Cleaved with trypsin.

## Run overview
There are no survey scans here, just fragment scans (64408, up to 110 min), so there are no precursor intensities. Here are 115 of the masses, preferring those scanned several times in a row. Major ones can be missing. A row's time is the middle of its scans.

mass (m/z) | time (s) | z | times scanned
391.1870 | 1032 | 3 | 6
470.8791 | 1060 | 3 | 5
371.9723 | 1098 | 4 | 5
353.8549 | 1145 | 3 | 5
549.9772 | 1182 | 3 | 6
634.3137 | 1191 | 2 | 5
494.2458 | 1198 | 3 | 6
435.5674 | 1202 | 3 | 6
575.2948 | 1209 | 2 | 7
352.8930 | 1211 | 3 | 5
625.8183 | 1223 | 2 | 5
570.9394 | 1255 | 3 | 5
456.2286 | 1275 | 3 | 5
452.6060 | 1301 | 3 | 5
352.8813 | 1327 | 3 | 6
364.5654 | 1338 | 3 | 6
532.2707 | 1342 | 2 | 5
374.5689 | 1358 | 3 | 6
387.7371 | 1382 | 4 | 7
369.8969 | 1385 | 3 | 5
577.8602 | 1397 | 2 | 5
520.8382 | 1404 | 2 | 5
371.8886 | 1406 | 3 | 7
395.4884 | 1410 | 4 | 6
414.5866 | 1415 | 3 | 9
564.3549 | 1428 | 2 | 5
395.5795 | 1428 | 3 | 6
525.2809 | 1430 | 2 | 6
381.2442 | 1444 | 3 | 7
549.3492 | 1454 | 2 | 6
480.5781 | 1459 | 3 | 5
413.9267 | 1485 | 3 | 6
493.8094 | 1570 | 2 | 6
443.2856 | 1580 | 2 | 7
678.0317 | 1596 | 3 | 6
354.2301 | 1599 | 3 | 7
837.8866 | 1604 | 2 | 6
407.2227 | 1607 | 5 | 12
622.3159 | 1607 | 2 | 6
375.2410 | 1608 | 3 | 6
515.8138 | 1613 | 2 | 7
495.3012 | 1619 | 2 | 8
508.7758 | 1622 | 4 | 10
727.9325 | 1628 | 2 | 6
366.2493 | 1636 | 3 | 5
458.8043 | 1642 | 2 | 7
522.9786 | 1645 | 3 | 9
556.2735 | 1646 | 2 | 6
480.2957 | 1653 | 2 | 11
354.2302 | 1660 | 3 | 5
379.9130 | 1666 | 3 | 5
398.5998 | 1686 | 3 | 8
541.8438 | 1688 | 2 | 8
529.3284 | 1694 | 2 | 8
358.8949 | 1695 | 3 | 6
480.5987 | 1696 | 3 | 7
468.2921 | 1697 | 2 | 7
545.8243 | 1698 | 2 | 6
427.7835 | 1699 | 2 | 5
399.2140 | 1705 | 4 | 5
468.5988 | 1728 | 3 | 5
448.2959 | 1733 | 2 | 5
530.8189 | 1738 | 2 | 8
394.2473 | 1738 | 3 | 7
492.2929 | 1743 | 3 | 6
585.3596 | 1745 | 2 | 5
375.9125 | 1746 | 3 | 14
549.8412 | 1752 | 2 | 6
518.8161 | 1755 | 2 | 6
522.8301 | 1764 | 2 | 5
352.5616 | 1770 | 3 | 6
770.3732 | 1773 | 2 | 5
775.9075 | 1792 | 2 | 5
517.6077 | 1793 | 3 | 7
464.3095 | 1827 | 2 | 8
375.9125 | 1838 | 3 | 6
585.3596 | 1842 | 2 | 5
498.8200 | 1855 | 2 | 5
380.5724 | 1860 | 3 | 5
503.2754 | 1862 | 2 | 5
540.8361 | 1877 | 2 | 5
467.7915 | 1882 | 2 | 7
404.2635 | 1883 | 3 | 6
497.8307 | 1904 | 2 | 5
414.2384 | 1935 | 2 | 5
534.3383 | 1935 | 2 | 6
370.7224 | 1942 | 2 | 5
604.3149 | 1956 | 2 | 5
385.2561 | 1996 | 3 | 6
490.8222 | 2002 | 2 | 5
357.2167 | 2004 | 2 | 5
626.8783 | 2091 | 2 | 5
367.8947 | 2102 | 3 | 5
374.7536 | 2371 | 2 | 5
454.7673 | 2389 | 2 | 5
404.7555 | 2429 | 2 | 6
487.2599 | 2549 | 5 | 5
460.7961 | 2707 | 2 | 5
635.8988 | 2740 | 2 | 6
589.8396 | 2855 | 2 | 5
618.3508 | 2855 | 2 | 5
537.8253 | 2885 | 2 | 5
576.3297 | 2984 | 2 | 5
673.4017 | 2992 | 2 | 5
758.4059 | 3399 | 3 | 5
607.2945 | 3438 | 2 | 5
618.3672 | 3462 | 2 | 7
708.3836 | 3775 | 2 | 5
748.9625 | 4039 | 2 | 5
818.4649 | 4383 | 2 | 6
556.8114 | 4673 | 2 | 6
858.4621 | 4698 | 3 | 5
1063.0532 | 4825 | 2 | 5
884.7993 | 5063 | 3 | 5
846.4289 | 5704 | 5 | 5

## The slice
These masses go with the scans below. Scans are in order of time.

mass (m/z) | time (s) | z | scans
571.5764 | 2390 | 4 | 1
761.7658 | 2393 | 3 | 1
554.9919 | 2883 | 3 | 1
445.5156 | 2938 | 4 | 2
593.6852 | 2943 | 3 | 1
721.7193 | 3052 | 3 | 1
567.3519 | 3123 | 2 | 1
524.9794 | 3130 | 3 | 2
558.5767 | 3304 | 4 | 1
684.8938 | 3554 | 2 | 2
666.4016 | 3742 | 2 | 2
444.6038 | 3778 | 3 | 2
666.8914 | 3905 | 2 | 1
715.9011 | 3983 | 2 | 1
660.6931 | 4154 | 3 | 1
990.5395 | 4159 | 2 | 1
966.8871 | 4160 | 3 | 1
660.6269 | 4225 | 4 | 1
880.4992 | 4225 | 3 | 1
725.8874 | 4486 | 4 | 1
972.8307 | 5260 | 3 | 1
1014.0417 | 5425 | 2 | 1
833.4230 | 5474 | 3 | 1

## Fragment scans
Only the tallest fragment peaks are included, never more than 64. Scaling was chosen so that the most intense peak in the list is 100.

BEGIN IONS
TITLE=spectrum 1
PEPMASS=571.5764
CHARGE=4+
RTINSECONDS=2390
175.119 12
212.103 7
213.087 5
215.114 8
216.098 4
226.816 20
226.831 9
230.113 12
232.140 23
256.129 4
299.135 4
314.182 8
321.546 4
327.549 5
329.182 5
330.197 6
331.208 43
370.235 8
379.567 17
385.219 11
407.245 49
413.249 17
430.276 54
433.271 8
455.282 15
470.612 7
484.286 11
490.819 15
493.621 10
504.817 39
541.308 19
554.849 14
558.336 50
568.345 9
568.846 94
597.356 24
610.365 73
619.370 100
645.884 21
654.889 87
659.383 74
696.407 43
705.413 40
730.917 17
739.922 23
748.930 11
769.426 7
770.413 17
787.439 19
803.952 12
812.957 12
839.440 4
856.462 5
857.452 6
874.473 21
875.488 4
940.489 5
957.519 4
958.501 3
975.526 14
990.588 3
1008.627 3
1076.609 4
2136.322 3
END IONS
Peak identities: 175.12 y1, 232.14 y2, 331.21 y3, 430.28 y4, 558.34 y5, 659.38 y6, 330.20 y6^2+, 787.44 y7, 874.47 y8, 975.53 y9, 455.28 b5^2+, 1008.63 b6, 504.82 b6^2+, 568.85 b7^2+, 379.57 b7^3+, 619.37 b8^2+, 413.25 b8^3+, 654.89 b9^2+, 705.41 b10^2+, 470.61 b10^3+, 748.93 b11^2+, 812.96 b12^2+, 215.11 y2-NH3, 314.18 y3-NH3, 541.31 y5-NH3, 769.43 y7-H2O, 770.41 y7-NH3, 385.22 y7-H2O^2+, 856.46 y8-H2O, 857.45 y8-NH3, 957.52 y9-H2O, 958.50 y9-NH3, 610.37 b8-H2O^2+, 645.88 b9-H2O^2+, 696.41 b10-H2O^2+, 739.92 b11-H2O^2+, 803.95 b12-H2O^2+, 212.10 internal-QT-H2O, 216.10 internal-SQ, 230.11 internal-QT, 329.18 internal-TVQ
Best candidate: [TMTpro]-LRPHTVQTATSQTQVVGR, 99%

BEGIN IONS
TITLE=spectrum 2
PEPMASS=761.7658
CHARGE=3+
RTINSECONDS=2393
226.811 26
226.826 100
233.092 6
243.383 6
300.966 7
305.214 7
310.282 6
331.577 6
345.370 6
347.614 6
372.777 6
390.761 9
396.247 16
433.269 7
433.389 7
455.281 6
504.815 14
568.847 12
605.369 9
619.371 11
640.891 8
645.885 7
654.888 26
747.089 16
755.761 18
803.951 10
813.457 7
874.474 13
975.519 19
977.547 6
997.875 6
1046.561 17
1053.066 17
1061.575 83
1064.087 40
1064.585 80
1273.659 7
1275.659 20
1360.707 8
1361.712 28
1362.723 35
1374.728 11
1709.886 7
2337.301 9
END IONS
The same neutral mass as scan 1, at another charge and at about the same time. Shared peaks include scan 1's b5^2+, b6^2+, b7^2+, b8^2+, b9^2+, y8 and y9.
Peak identities: 874.47 y8, 975.52 y9, 1046.56 y10, 1275.66 y12, 1374.73 y13, 1709.89 y16, 455.28 b5^2+, 504.82 b6^2+, 568.85 b7^2+, 619.37 b8^2+, 654.89 b9^2+, 396.25 b4-NH3^2+, 645.89 b9-H2O^2+, 803.95 b12-H2O^2+, 755.76 parent-H2O^3+, 305.21 whole tag
Best candidate: [TMTpro]-LRPHTVQTATSQTQVVGR, 90%

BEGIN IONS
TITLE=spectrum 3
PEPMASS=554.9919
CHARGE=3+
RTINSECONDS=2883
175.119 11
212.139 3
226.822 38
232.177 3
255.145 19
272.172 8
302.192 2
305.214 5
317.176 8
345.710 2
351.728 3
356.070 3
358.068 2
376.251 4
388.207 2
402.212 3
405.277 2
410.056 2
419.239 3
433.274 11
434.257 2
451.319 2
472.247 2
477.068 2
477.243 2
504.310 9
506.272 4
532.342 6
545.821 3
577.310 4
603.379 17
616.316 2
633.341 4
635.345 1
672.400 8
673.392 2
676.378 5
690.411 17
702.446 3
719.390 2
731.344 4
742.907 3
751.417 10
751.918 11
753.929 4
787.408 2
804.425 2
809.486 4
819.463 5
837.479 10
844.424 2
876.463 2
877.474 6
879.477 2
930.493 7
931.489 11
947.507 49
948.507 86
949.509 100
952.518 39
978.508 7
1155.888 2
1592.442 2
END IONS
Peak identities: 175.12 y1, 633.34 y5, 317.18 y5^2+, 376.25 b1, 504.31 b2, 603.38 b3, 702.45 b4, 616.32 y5-NH3, 731.34 y6-NH3, 844.42 y7-NH3, 472.25 y8-NH3^2+, 635.35 y11-NH3^2+, 305.21 whole tag
Best candidate: [TMTpro]-AQVVVLDSNTRR isolated at M+1, 85%

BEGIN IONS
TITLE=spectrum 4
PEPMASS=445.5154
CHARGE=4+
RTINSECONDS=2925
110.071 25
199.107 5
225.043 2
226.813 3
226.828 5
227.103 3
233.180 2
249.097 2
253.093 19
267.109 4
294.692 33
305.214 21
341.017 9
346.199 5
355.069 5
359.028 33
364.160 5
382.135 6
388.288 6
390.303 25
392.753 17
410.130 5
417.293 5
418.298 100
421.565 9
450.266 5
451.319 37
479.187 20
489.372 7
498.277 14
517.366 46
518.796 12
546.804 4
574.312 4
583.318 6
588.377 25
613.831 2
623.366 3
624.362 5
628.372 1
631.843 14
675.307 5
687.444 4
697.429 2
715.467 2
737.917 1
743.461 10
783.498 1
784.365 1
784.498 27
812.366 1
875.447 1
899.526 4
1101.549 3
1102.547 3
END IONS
Peak identities: 451.32 y1, 588.38 y2, 294.69 y2^2+, 687.44 y3, 784.50 y4, 392.75 y4^2+, 899.53 y5, 450.27 y5^2+, 518.80 y6^2+, 346.20 y6^3+, 583.32 y7^2+, 631.84 y8^2+, 421.57 y8^3+, 418.30 b1, 517.37 b2, 743.46 b4, 498.28 b6^2+, 546.80 b7^2+, 574.31 y7-H2O^2+, 390.30 a1, 489.37 a2, 715.47 a4, 199.11 internal-PE-CO, 227.10 internal-PE, 249.10 internal-EH-H2O, 253.09 internal-HD, 267.11 internal-EH, 364.16 internal-PEH, 382.14 internal-EHD, 479.19 internal-PEHD, 675.31 internal-PEHDPV, 110.07 immonium H, 305.21 whole tag
Best candidate: [TMTpro]-LVPEHDPVHK[TMTpro], 99%

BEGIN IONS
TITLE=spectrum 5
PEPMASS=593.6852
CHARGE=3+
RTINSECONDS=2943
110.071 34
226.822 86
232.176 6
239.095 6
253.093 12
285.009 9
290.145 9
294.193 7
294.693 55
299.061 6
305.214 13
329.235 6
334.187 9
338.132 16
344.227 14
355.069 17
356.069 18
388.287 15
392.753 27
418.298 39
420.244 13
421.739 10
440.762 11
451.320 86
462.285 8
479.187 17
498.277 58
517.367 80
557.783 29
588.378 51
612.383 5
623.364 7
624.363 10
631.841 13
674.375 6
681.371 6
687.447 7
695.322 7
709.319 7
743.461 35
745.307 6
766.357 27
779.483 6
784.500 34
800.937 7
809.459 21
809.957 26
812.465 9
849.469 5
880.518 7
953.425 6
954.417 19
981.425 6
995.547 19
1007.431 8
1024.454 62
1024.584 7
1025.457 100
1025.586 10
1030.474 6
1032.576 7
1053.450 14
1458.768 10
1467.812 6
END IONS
Same neutral mass as scan 4, at another charge and at about the same time. Shared peaks include scan 4's b6^2+, y1, y2, y2^2+, y3, y4, y4^2+ and y8^2+.
Peak identities: 451.32 y1, 588.38 y2, 294.69 y2^2+, 687.45 y3, 344.23 y3^2+, 784.50 y4, 392.75 y4^2+, 631.84 y8^2+, 681.37 y9^2+, 418.30 b1, 517.37 b2, 743.46 b4, 880.52 b5, 440.76 b5^2+, 995.55 b6, 498.28 b6^2+, 253.09 internal-HD, 334.19 internal-PVH, 479.19 internal-PEHD, 110.07 immonium H, 305.21 whole tag
Best candidate: [TMTpro]-LVPEHDPVHK[TMTpro], 99%

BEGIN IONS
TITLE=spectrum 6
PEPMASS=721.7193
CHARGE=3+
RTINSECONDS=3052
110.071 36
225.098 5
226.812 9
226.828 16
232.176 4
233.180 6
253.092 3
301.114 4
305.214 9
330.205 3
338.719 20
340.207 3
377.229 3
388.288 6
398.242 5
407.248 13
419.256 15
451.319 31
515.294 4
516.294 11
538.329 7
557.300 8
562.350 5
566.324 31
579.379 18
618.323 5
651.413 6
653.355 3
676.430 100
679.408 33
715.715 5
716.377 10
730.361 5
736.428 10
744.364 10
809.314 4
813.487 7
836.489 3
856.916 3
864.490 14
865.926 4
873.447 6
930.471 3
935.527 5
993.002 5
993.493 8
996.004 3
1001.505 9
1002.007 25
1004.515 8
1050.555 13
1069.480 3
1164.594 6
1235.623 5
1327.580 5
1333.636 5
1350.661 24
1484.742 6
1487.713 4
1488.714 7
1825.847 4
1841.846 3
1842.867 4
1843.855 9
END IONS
Peak identities: 451.32 y1, 579.38 y2, 676.43 y3, 338.72 y3^2+, 813.49 y4, 407.25 y4^2+, 557.30 y7^2+, 1484.74 y11, 419.26 b1, 566.32 b2, 679.41 b3, 736.43 b4, 864.49 b5, 935.53 b6, 1050.56 b7, 1164.59 b8, 1235.62 b9, 1350.66 b10, 1487.71 b11, 744.36 b11^2+, 856.92 b13^2+, 562.35 y2-NH3, 330.21 y3-NH3^2+, 1333.64 b10-NH3, 538.33 a2, 651.41 a3, 836.49 a5, 715.72 parent-H2O^3+, 225.10 internal-DH-CO, 253.09 internal-DH, 301.11 internal-ADN, 110.07 immonium H, 305.21 whole tag
Best candidate: [TMTpro]-NFIGQADNADHPQK[TMTpro], 99%

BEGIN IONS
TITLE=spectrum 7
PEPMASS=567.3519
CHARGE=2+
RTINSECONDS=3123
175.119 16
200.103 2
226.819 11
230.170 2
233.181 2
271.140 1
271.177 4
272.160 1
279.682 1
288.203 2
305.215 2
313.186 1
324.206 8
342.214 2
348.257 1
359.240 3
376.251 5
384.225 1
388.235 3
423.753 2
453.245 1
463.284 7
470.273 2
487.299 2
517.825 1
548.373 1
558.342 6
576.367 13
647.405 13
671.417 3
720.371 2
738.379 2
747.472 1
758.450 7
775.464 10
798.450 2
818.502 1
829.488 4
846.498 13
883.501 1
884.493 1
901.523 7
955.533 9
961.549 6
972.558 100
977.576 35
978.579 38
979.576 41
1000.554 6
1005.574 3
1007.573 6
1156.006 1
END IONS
Peak identities: 175.12 y1, 288.20 y2, 359.24 y3, 487.30 y4, 671.42 y6, 758.45 y7, 376.25 b1, 463.28 b2, 576.37 b3, 647.41 b4, 775.46 b5, 846.50 b6, 271.18 y2-NH3, 342.21 y3-NH3, 470.27 y4-NH3, 348.26 a1, 548.37 a3, 747.47 a5, 818.50 a6, 271.14 internal-AQA, 272.16 internal-SIA, 313.19 internal-IAQ, 384.23 internal-IAQA, 305.22 whole tag
Best candidate: [TMTpro]-ASIAQAIR, 99%

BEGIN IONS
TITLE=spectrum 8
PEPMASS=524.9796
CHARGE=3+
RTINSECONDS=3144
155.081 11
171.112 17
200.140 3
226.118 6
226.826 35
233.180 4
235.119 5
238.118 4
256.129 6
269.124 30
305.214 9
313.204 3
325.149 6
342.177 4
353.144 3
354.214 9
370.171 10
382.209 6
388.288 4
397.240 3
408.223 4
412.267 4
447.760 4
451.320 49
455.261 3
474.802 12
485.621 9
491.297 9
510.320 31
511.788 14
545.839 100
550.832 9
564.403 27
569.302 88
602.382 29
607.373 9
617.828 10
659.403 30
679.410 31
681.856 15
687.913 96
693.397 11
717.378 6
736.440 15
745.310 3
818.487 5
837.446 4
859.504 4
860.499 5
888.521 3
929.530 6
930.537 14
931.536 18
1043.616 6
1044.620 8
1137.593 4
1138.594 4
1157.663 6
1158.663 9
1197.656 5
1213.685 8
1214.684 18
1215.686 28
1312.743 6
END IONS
Peak identities: 451.32 y1, 679.41 y3, 474.80 y5^2+, 510.32 y6^2+, 545.84 y7^2+, 602.38 y8^2+, 659.40 y9^2+, 687.91 y10^2+, 736.44 y11^2+, 491.30 y11^3+, 256.13 b3, 370.17 b4, 447.76 b9^2+, 818.49 y4-NH3, 238.12 b3-H2O, 353.14 b4-NH3, 171.11 a2, 342.18 a4, 155.08 internal-PG, 269.12 internal-PGN, 382.21 internal-PGNI, 412.27 internal-AAIR, 305.21 whole tag
Best candidate: TPGNIAAIRPMK[TMTpro], 99%

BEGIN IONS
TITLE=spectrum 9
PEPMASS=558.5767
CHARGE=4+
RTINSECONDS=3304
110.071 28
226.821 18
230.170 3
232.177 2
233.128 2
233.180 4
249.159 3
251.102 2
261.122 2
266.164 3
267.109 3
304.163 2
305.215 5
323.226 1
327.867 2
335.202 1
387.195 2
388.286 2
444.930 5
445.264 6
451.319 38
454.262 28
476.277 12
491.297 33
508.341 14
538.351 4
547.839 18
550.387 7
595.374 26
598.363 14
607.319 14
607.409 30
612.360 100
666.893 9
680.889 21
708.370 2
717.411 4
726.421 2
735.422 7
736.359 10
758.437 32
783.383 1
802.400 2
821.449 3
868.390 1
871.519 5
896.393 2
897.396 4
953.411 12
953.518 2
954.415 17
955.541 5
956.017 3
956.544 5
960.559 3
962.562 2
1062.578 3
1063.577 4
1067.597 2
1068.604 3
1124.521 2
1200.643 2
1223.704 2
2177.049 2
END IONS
Peak identities: 451.32 y1, 508.34 y2, 595.37 y3, 758.44 y4, 871.52 y5, 491.30 b3^2+, 547.84 b4^2+, 1223.70 b5, 612.36 b5^2+, 680.89 b6^2+, 454.26 b6^3+, 251.10 internal-YS, 267.11 internal-EH, 110.07 immonium H, 305.22 whole tag
Best candidate: [TMTpro]-EK[TMTpro]DIEHIYSGK[TMTpro], 99%

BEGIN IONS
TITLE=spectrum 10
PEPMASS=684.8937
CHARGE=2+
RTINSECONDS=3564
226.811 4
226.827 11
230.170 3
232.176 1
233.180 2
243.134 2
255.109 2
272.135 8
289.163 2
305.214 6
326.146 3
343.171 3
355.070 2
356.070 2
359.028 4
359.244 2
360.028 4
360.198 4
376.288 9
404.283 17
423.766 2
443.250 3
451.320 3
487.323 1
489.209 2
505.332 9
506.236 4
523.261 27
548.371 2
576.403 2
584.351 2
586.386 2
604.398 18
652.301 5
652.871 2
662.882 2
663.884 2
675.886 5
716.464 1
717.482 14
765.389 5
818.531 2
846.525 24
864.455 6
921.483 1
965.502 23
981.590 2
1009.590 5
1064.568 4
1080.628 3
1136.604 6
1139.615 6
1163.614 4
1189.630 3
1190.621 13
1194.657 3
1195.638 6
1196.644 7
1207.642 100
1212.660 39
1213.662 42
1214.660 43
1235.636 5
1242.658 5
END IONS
Peak identities: 289.16 y2, 360.20 y3, 523.26 y4, 652.30 y5, 765.39 y6, 864.46 y7, 965.50 y8, 404.28 b1, 505.33 b2, 604.40 b3, 717.48 b4, 846.53 b5, 1009.59 b6, 1080.63 b7, 1194.66 b8, 272.14 y2-NH3, 343.17 y3-NH3, 506.24 y4-NH3, 487.32 b2-H2O, 586.39 b3-H2O, 376.29 a1, 576.40 a3, 818.53 a5, 981.59 a6, 675.89 parent-H2O^2+, 443.25 internal-TVIE, 305.21 whole tag
Best candidate: [TMTpro]-VTVIEYANR, 99%

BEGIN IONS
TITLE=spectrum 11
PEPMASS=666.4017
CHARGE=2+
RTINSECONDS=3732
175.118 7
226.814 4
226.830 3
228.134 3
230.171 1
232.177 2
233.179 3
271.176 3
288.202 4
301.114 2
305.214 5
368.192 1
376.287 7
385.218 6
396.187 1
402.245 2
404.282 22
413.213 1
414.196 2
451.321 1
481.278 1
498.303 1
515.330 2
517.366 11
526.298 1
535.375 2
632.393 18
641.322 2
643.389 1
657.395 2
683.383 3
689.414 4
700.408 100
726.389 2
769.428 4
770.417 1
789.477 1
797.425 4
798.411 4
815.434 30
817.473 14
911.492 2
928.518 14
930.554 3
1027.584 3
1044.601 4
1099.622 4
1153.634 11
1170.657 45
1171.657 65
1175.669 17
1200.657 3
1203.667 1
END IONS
Peak identities: 175.12 y1, 288.20 y2, 402.25 y3, 515.33 y4, 643.39 y5, 700.41 y6, 815.43 y7, 928.52 y8, 404.28 b1, 517.37 b2, 632.39 b3, 689.41 b4, 817.47 b5, 930.55 b6, 1044.60 b7, 271.18 y2-NH3, 385.22 y3-NH3, 498.30 y4-NH3, 683.38 y6-NH3, 797.43 y7-H2O, 798.41 y7-NH3, 911.49 y8-NH3, 376.29 a1, 789.48 a5, 657.40 parent-H2O^2+, 228.13 internal-IN, 301.11 internal-DGQ, 413.21 internal-GQIN, 414.20 internal-IDGQ, 305.21 whole tag
Best candidate: [TMTpro]-VIDGQINLR, 99%

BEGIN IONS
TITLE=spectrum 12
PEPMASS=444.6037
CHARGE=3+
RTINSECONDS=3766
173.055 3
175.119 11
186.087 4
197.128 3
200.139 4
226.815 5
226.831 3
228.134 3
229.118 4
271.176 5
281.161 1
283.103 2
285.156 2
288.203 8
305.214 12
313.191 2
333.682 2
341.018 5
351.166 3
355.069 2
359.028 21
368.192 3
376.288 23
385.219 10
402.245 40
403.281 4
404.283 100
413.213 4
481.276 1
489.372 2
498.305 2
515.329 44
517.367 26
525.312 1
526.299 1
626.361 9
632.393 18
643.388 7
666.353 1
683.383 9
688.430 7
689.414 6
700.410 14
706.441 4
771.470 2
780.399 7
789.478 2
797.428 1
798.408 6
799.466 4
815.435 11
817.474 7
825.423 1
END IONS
The same neutral mass as scan 11, at another charge. Recurring here: scan 11's b5, y1, y2, y3, y4, y5, y6 and y7.
Peak identities: 175.12 y1, 288.20 y2, 402.25 y3, 515.33 y4, 643.39 y5, 700.41 y6, 815.44 y7, 404.28 b1, 517.37 b2, 632.39 b3, 689.41 b4, 817.47 b5, 271.18 y2-NH3, 385.22 y3-NH3, 498.31 y4-NH3, 626.36 y5-NH3, 683.38 y6-NH3, 797.43 y7-H2O, 798.41 y7-NH3, 799.47 b5-H2O, 376.29 a1, 489.37 a2, 789.48 a5, 173.06 internal-DG, 186.09 internal-GQ, 200.14 internal-IN-CO, 228.13 internal-IN, 229.12 internal-ID, 413.21 internal-GQIN, 305.21 whole tag
Best candidate: [TMTpro]-VIDGQINLR, 99%

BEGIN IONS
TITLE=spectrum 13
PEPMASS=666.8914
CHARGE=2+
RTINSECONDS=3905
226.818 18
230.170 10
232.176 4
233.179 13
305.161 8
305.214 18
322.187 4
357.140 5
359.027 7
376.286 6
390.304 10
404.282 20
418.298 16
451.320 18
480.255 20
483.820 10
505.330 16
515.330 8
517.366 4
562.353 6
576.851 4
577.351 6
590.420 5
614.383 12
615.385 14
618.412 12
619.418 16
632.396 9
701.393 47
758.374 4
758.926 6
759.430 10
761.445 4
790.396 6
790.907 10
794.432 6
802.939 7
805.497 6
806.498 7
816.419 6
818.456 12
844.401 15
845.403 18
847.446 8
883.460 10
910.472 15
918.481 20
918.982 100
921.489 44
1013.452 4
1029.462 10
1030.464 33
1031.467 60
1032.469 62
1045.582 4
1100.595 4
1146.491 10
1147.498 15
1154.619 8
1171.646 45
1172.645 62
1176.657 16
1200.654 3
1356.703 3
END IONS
Peak identities: 515.33 y4, 701.39 y6, 816.42 y7, 404.28 b1, 517.37 b2, 632.40 b3, 818.46 b5, 1045.58 b7, 614.38 b3-H2O, 376.29 a1, 305.21 whole tag
Best candidate: [TMTpro]-VIDGQ[Deamidated]INLR, 40%

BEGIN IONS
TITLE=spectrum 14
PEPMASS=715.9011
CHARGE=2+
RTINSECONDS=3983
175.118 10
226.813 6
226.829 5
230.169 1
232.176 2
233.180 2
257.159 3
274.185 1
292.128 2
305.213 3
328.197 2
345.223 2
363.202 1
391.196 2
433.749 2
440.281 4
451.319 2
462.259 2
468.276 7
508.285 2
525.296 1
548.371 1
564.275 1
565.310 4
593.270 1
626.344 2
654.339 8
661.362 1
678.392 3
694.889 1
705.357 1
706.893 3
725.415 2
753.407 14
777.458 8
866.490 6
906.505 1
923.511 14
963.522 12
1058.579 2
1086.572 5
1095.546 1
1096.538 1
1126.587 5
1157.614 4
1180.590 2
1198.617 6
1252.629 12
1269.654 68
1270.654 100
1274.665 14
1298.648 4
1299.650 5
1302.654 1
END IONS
Peak identities: 175.12 y1, 274.19 y2, 345.22 y3, 508.29 y4, 565.31 y5, 678.39 y6, 777.46 y7, 906.51 y8, 963.52 y9, 468.28 b1, 525.30 b2, 654.34 b3, 753.41 b4, 866.49 b5, 923.51 b6, 1086.57 b7, 1157.61 b8, 257.16 y2-NH3, 328.20 y3-NH3, 661.36 y6-NH3, 440.28 a1, 626.34 a3, 725.42 a4, 1058.58 a7, 706.89 parent-H2O^2+, 292.13 internal-GYA, 391.20 internal-GYAV, 305.21 whole tag
Best candidate: [TMTpro]-YGEVIGYAVR, 99%

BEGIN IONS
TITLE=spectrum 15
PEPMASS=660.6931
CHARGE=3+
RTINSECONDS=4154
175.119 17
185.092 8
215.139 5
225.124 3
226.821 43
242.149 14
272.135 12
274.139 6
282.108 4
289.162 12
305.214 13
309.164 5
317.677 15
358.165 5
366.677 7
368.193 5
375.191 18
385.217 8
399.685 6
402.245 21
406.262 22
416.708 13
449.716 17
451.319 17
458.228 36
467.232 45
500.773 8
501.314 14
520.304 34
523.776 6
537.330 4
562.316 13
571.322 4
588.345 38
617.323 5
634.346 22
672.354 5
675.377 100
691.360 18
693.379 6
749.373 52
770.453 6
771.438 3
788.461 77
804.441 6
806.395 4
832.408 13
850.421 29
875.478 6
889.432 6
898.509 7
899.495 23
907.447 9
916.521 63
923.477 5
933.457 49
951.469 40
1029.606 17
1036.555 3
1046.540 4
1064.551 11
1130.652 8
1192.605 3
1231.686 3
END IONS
Peak identities: 175.12 y1, 289.16 y2, 402.25 y3, 501.31 y4, 588.35 y5, 675.38 y6, 788.46 y7, 916.52 y8, 1029.61 y9, 1130.65 y10, 406.26 b1, 520.30 b2, 634.35 b3, 749.37 b4, 850.42 b5, 951.47 b6, 1064.55 b7, 1192.61 b8, 272.14 y2-NH3, 385.22 y3-NH3, 571.32 y5-NH3, 770.45 y7-H2O, 771.44 y7-NH3, 898.51 y8-H2O, 899.50 y8-NH3, 617.32 b3-NH3, 832.41 b5-H2O, 933.46 b6-H2O, 1046.54 b7-H2O, 923.48 a6, 1036.56 a7, 215.14 internal-TL, 242.15 internal-LQ, 274.14 internal-SSV, 305.21 whole tag
Best candidate: [TMTpro]-TNNDTTLQLSSVLNR, 99%

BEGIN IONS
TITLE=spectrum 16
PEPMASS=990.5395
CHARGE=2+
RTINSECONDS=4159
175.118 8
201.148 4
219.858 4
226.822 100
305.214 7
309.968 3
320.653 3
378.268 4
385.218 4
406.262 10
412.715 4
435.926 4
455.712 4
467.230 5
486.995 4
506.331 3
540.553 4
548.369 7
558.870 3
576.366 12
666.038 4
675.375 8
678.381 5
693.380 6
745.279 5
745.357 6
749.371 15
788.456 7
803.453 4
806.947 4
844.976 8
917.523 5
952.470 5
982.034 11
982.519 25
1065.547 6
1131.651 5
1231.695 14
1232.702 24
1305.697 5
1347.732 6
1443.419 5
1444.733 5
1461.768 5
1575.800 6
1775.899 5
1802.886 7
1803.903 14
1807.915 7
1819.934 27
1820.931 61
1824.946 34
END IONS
The same neutral mass as scan 15, at another charge and at about the same time. Shared peaks include scan 15's b1, b4, y1, y6 and y7.
Peak identities: 175.12 y1, 675.38 y6, 788.46 y7, 1231.70 y11, 406.26 b1, 749.37 b4, 1305.70 b9, 385.22 y3-NH3, 378.27 a1, 305.21 whole tag
Best candidate: [TMTpro]-TNNDTTLQLSSVLNR, 90%

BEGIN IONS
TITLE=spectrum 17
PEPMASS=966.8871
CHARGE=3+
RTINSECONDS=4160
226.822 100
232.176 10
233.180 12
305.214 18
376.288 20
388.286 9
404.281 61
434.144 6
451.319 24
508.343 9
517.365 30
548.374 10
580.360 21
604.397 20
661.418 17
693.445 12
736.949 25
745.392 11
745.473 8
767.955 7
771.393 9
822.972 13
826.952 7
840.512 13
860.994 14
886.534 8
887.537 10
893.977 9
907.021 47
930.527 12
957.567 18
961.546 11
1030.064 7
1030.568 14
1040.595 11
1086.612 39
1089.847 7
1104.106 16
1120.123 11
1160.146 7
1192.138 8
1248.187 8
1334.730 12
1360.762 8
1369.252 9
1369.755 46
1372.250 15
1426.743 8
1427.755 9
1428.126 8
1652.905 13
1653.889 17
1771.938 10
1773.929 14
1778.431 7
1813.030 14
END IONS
Peak identities: 451.32 y1, 580.36 y2, 693.45 y3, 840.51 y4, 1040.60 y6, 736.95 y7^2+, 822.97 y9^2+, 1813.03 y11, 907.02 y11^2+, 1248.19 y18^2+, 404.28 b1, 517.37 b2, 604.40 b3, 661.42 b4, 886.53 b6, 957.57 b7, 1086.61 b8, 1426.74 b12, 1030.06 b15^2+, 1160.15 b17^2+, 376.29 a1, 305.21 whole tag, 1030.57 b15^2+ M+1, 1427.76 b12 M+1
Best candidate: [TMTpro]-VLSGPQAQ[Deamidated]PAGDK[TMTpro]AEFIEK[TMTpro], 99%

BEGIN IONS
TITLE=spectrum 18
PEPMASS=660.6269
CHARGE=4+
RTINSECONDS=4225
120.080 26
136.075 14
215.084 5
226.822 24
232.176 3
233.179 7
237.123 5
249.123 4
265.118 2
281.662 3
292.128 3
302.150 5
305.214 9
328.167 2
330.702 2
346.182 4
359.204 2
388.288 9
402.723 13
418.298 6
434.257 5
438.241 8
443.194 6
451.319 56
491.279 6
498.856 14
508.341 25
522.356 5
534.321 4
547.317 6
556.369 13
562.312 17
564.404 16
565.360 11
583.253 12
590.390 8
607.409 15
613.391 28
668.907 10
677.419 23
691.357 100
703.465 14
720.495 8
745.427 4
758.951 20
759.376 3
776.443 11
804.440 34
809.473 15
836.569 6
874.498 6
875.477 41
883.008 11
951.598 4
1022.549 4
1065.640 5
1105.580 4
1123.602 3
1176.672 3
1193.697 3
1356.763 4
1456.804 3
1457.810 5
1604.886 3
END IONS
Peak identities: 451.32 y1, 564.40 y2, 498.86 y3^2+, 556.37 y4^2+, 613.39 y5^2+, 677.42 y6^2+, 758.95 y7^2+, 809.47 y8^2+, 883.01 y9^2+, 434.26 b1, 491.28 b2, 562.31 b3, 691.36 b4, 804.44 b5, 875.48 b6, 1022.55 b7, 1123.60 b8, 668.91 y6-NH3^2+, 874.50 y9-NH3^2+, 1105.58 b8-H2O, 534.32 a3, 776.44 a5, 237.12 internal-TY-CO, 249.12 internal-FT, 265.12 internal-TY, 292.13 internal-YQ, 120.08 immonium F, 136.08 immonium Y, 305.21 whole tag
Best candidate: [TMTpro]-EGAELAFTYQNDK[TMTpro]LK[TMTpro], 99%

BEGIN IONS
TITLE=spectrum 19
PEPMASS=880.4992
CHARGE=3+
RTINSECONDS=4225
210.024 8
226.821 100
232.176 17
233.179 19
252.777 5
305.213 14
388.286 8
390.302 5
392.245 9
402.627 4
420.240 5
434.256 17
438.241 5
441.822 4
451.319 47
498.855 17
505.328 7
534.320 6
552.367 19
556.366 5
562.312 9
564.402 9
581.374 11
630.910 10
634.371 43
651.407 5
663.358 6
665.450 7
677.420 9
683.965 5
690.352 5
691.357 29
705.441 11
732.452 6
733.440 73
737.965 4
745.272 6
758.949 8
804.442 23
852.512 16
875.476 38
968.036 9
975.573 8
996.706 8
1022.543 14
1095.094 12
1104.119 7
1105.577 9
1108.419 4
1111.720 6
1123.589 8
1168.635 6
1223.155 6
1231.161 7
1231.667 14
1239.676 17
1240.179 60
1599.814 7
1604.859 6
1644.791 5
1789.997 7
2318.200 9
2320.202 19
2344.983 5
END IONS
The same neutral mass as scan 18, at another charge and at about the same time. Shared peaks include that scan's b7, b8, y1, y2, y3^2+, y4^2+, y6^2+ and y7^2+.
Peak identities: 451.32 y1, 564.40 y2, 996.71 y3, 498.86 y3^2+, 1111.72 y4, 556.37 y4^2+, 677.42 y6^2+, 758.95 y7^2+, 434.26 b1, 562.31 b3, 691.36 b4, 804.44 b5, 875.48 b6, 1022.54 b7, 1123.59 b8, 1095.09 b14^2+, 1105.58 b8-H2O, 534.32 a3, 663.36 a4, 305.21 whole tag
Best candidate: [TMTpro]-EGAELAFTYQNDK[TMTpro]LK[TMTpro], 99%

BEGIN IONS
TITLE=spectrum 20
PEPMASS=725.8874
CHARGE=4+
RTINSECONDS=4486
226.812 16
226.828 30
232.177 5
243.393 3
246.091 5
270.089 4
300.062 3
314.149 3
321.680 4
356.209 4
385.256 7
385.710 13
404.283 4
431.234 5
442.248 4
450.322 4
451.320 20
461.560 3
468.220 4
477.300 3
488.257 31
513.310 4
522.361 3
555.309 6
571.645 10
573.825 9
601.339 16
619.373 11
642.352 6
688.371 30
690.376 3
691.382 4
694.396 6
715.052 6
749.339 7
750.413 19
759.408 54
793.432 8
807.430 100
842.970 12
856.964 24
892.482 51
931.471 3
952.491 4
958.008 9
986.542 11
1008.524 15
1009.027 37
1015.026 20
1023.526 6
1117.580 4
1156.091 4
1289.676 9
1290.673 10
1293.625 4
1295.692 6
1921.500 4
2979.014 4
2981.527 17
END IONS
Peak identities: 431.23 y4, 488.26 y5, 601.34 y6, 688.37 y7, 759.41 y8, 986.54 y10, 1117.58 y11, 404.28 b1, 619.37 b3, 573.83 b7^2+, 750.41 b12^2+, 807.43 b13^2+, 856.96 b14^2+, 892.48 b15^2+, 958.01 b16^2+, 1015.03 b17^2+, 642.35 b9-NH3^2+, 246.09 internal-MN, 468.22 internal-PGGAAN
Best candidate: [TMTpro]-VNTIEERPGGAANVAMNIASLGANAR, 99%

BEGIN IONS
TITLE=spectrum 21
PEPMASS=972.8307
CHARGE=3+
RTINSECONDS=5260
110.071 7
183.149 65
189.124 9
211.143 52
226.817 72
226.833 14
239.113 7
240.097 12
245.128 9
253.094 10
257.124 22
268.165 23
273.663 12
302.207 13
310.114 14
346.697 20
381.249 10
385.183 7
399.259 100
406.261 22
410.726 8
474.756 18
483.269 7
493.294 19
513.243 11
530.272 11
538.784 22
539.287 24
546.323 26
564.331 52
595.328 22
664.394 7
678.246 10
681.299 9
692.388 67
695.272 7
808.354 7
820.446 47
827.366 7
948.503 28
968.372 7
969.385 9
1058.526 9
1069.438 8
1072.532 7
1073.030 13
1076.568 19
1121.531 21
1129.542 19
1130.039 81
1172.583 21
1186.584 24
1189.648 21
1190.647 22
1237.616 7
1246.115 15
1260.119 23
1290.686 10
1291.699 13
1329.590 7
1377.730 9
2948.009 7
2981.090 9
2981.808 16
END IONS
Peak identities: 189.12 y2, 302.21 y3, 399.26 y4, 546.32 y5, 406.26 b1, 493.29 b2, 564.33 b3, 692.39 b4, 820.45 b5, 948.50 b6, 1076.57 b7, 1189.65 b8, 1290.69 b9, 1377.73 b10, 1129.54 b17^2+, 381.25 y4-H2O, 664.39 a4, 268.17 internal-PLG, 310.11 internal-GHD, 385.18 internal-QQQ, 513.24 internal-QQQQ, 110.07 immonium H, 1190.65 b8 M+1, 1291.70 b9 M+1
Best candidate: [TMTpro]-TSAQQQQLTSWQEQGHDIFPLGI, 99%

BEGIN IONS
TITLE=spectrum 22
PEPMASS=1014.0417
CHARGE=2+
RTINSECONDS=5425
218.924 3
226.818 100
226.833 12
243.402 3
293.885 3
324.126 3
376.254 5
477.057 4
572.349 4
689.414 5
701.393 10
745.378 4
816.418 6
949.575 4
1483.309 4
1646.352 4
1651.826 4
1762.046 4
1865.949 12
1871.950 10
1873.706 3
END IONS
Peak identities: 572.35 y5, 701.39 y6, 816.42 y7, 1651.83 y14, 376.25 b1, 689.41 b4, 949.58 b6
Best candidate: [TMTpro]-ALAEFLFDDEQAVVR, 90%

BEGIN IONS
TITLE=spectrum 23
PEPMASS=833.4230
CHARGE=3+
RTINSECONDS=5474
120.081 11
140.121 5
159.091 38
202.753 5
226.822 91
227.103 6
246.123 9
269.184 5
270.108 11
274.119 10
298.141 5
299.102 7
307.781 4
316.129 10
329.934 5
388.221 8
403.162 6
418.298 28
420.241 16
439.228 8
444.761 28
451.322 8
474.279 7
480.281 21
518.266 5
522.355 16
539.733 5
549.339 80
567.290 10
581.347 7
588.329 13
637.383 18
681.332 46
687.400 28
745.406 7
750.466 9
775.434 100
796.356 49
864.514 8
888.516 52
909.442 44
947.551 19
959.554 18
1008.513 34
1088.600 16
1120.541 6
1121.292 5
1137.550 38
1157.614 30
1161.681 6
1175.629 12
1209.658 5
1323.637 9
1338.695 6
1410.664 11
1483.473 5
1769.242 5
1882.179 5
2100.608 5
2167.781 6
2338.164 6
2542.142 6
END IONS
Peak identities: 439.23 y3, 567.29 y5, 681.33 y6, 796.36 y7, 909.44 y8, 1008.51 y9, 1137.55 y10, 1323.64 y11, 1410.66 y12, 418.30 b1, 549.34 b2, 775.43 b4, 888.52 b5, 959.55 b6, 1088.60 b7, 1175.63 b8, 1157.61 b8-H2O, 227.10 internal-PE, 246.12 internal-SW-CO, 274.12 internal-SW, 316.13 internal-WE, 403.16 internal-ESW, 159.09 immonium W
Best candidate: [TMTpro]-LMPELAESWEVLDNGATYR, 99%

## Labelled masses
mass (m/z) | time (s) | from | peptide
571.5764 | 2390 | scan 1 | [TMTpro]-LRPHTVQTATSQTQVVGR
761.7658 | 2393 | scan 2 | [TMTpro]-LRPHTVQTATSQTQVVGR
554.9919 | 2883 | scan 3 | [TMTpro]-AQVVVLDSNTRR isolated at M+1
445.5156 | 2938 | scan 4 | [TMTpro]-LVPEHDPVHK[TMTpro]
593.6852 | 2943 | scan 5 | [TMTpro]-LVPEHDPVHK[TMTpro]
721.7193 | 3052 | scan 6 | [TMTpro]-NFIGQADNADHPQK[TMTpro]
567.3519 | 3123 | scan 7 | [TMTpro]-ASIAQAIR
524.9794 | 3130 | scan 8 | TPGNIAAIRPMK[TMTpro]
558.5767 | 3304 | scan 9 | [TMTpro]-EK[TMTpro]DIEHIYSGK[TMTpro]
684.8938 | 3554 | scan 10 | [TMTpro]-VTVIEYANR
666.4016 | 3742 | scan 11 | [TMTpro]-VIDGQINLR
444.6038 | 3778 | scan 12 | [TMTpro]-VIDGQINLR
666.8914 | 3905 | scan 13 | [TMTpro]-VIDGQ[Deamidated]INLR (only a guess)
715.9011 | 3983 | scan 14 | [TMTpro]-YGEVIGYAVR
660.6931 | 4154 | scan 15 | [TMTpro]-TNNDTTLQLSSVLNR
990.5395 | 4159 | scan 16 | [TMTpro]-TNNDTTLQLSSVLNR
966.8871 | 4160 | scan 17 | [TMTpro]-VLSGPQAQ[Deamidated]PAGDK[TMTpro]AEFIEK[TMTpro]
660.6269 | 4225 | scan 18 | [TMTpro]-EGAELAFTYQNDK[TMTpro]LK[TMTpro]
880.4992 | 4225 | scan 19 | [TMTpro]-EGAELAFTYQNDK[TMTpro]LK[TMTpro]
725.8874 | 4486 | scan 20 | [TMTpro]-VNTIEERPGGAANVAMNIASLGANAR
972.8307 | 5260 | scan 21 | [TMTpro]-TSAQQQQLTSWQEQGHDIFPLGI
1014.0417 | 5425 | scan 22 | [TMTpro]-ALAEFLFDDEQAVVR
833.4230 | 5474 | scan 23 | [TMTpro]-LMPELAESWEVLDNGATYR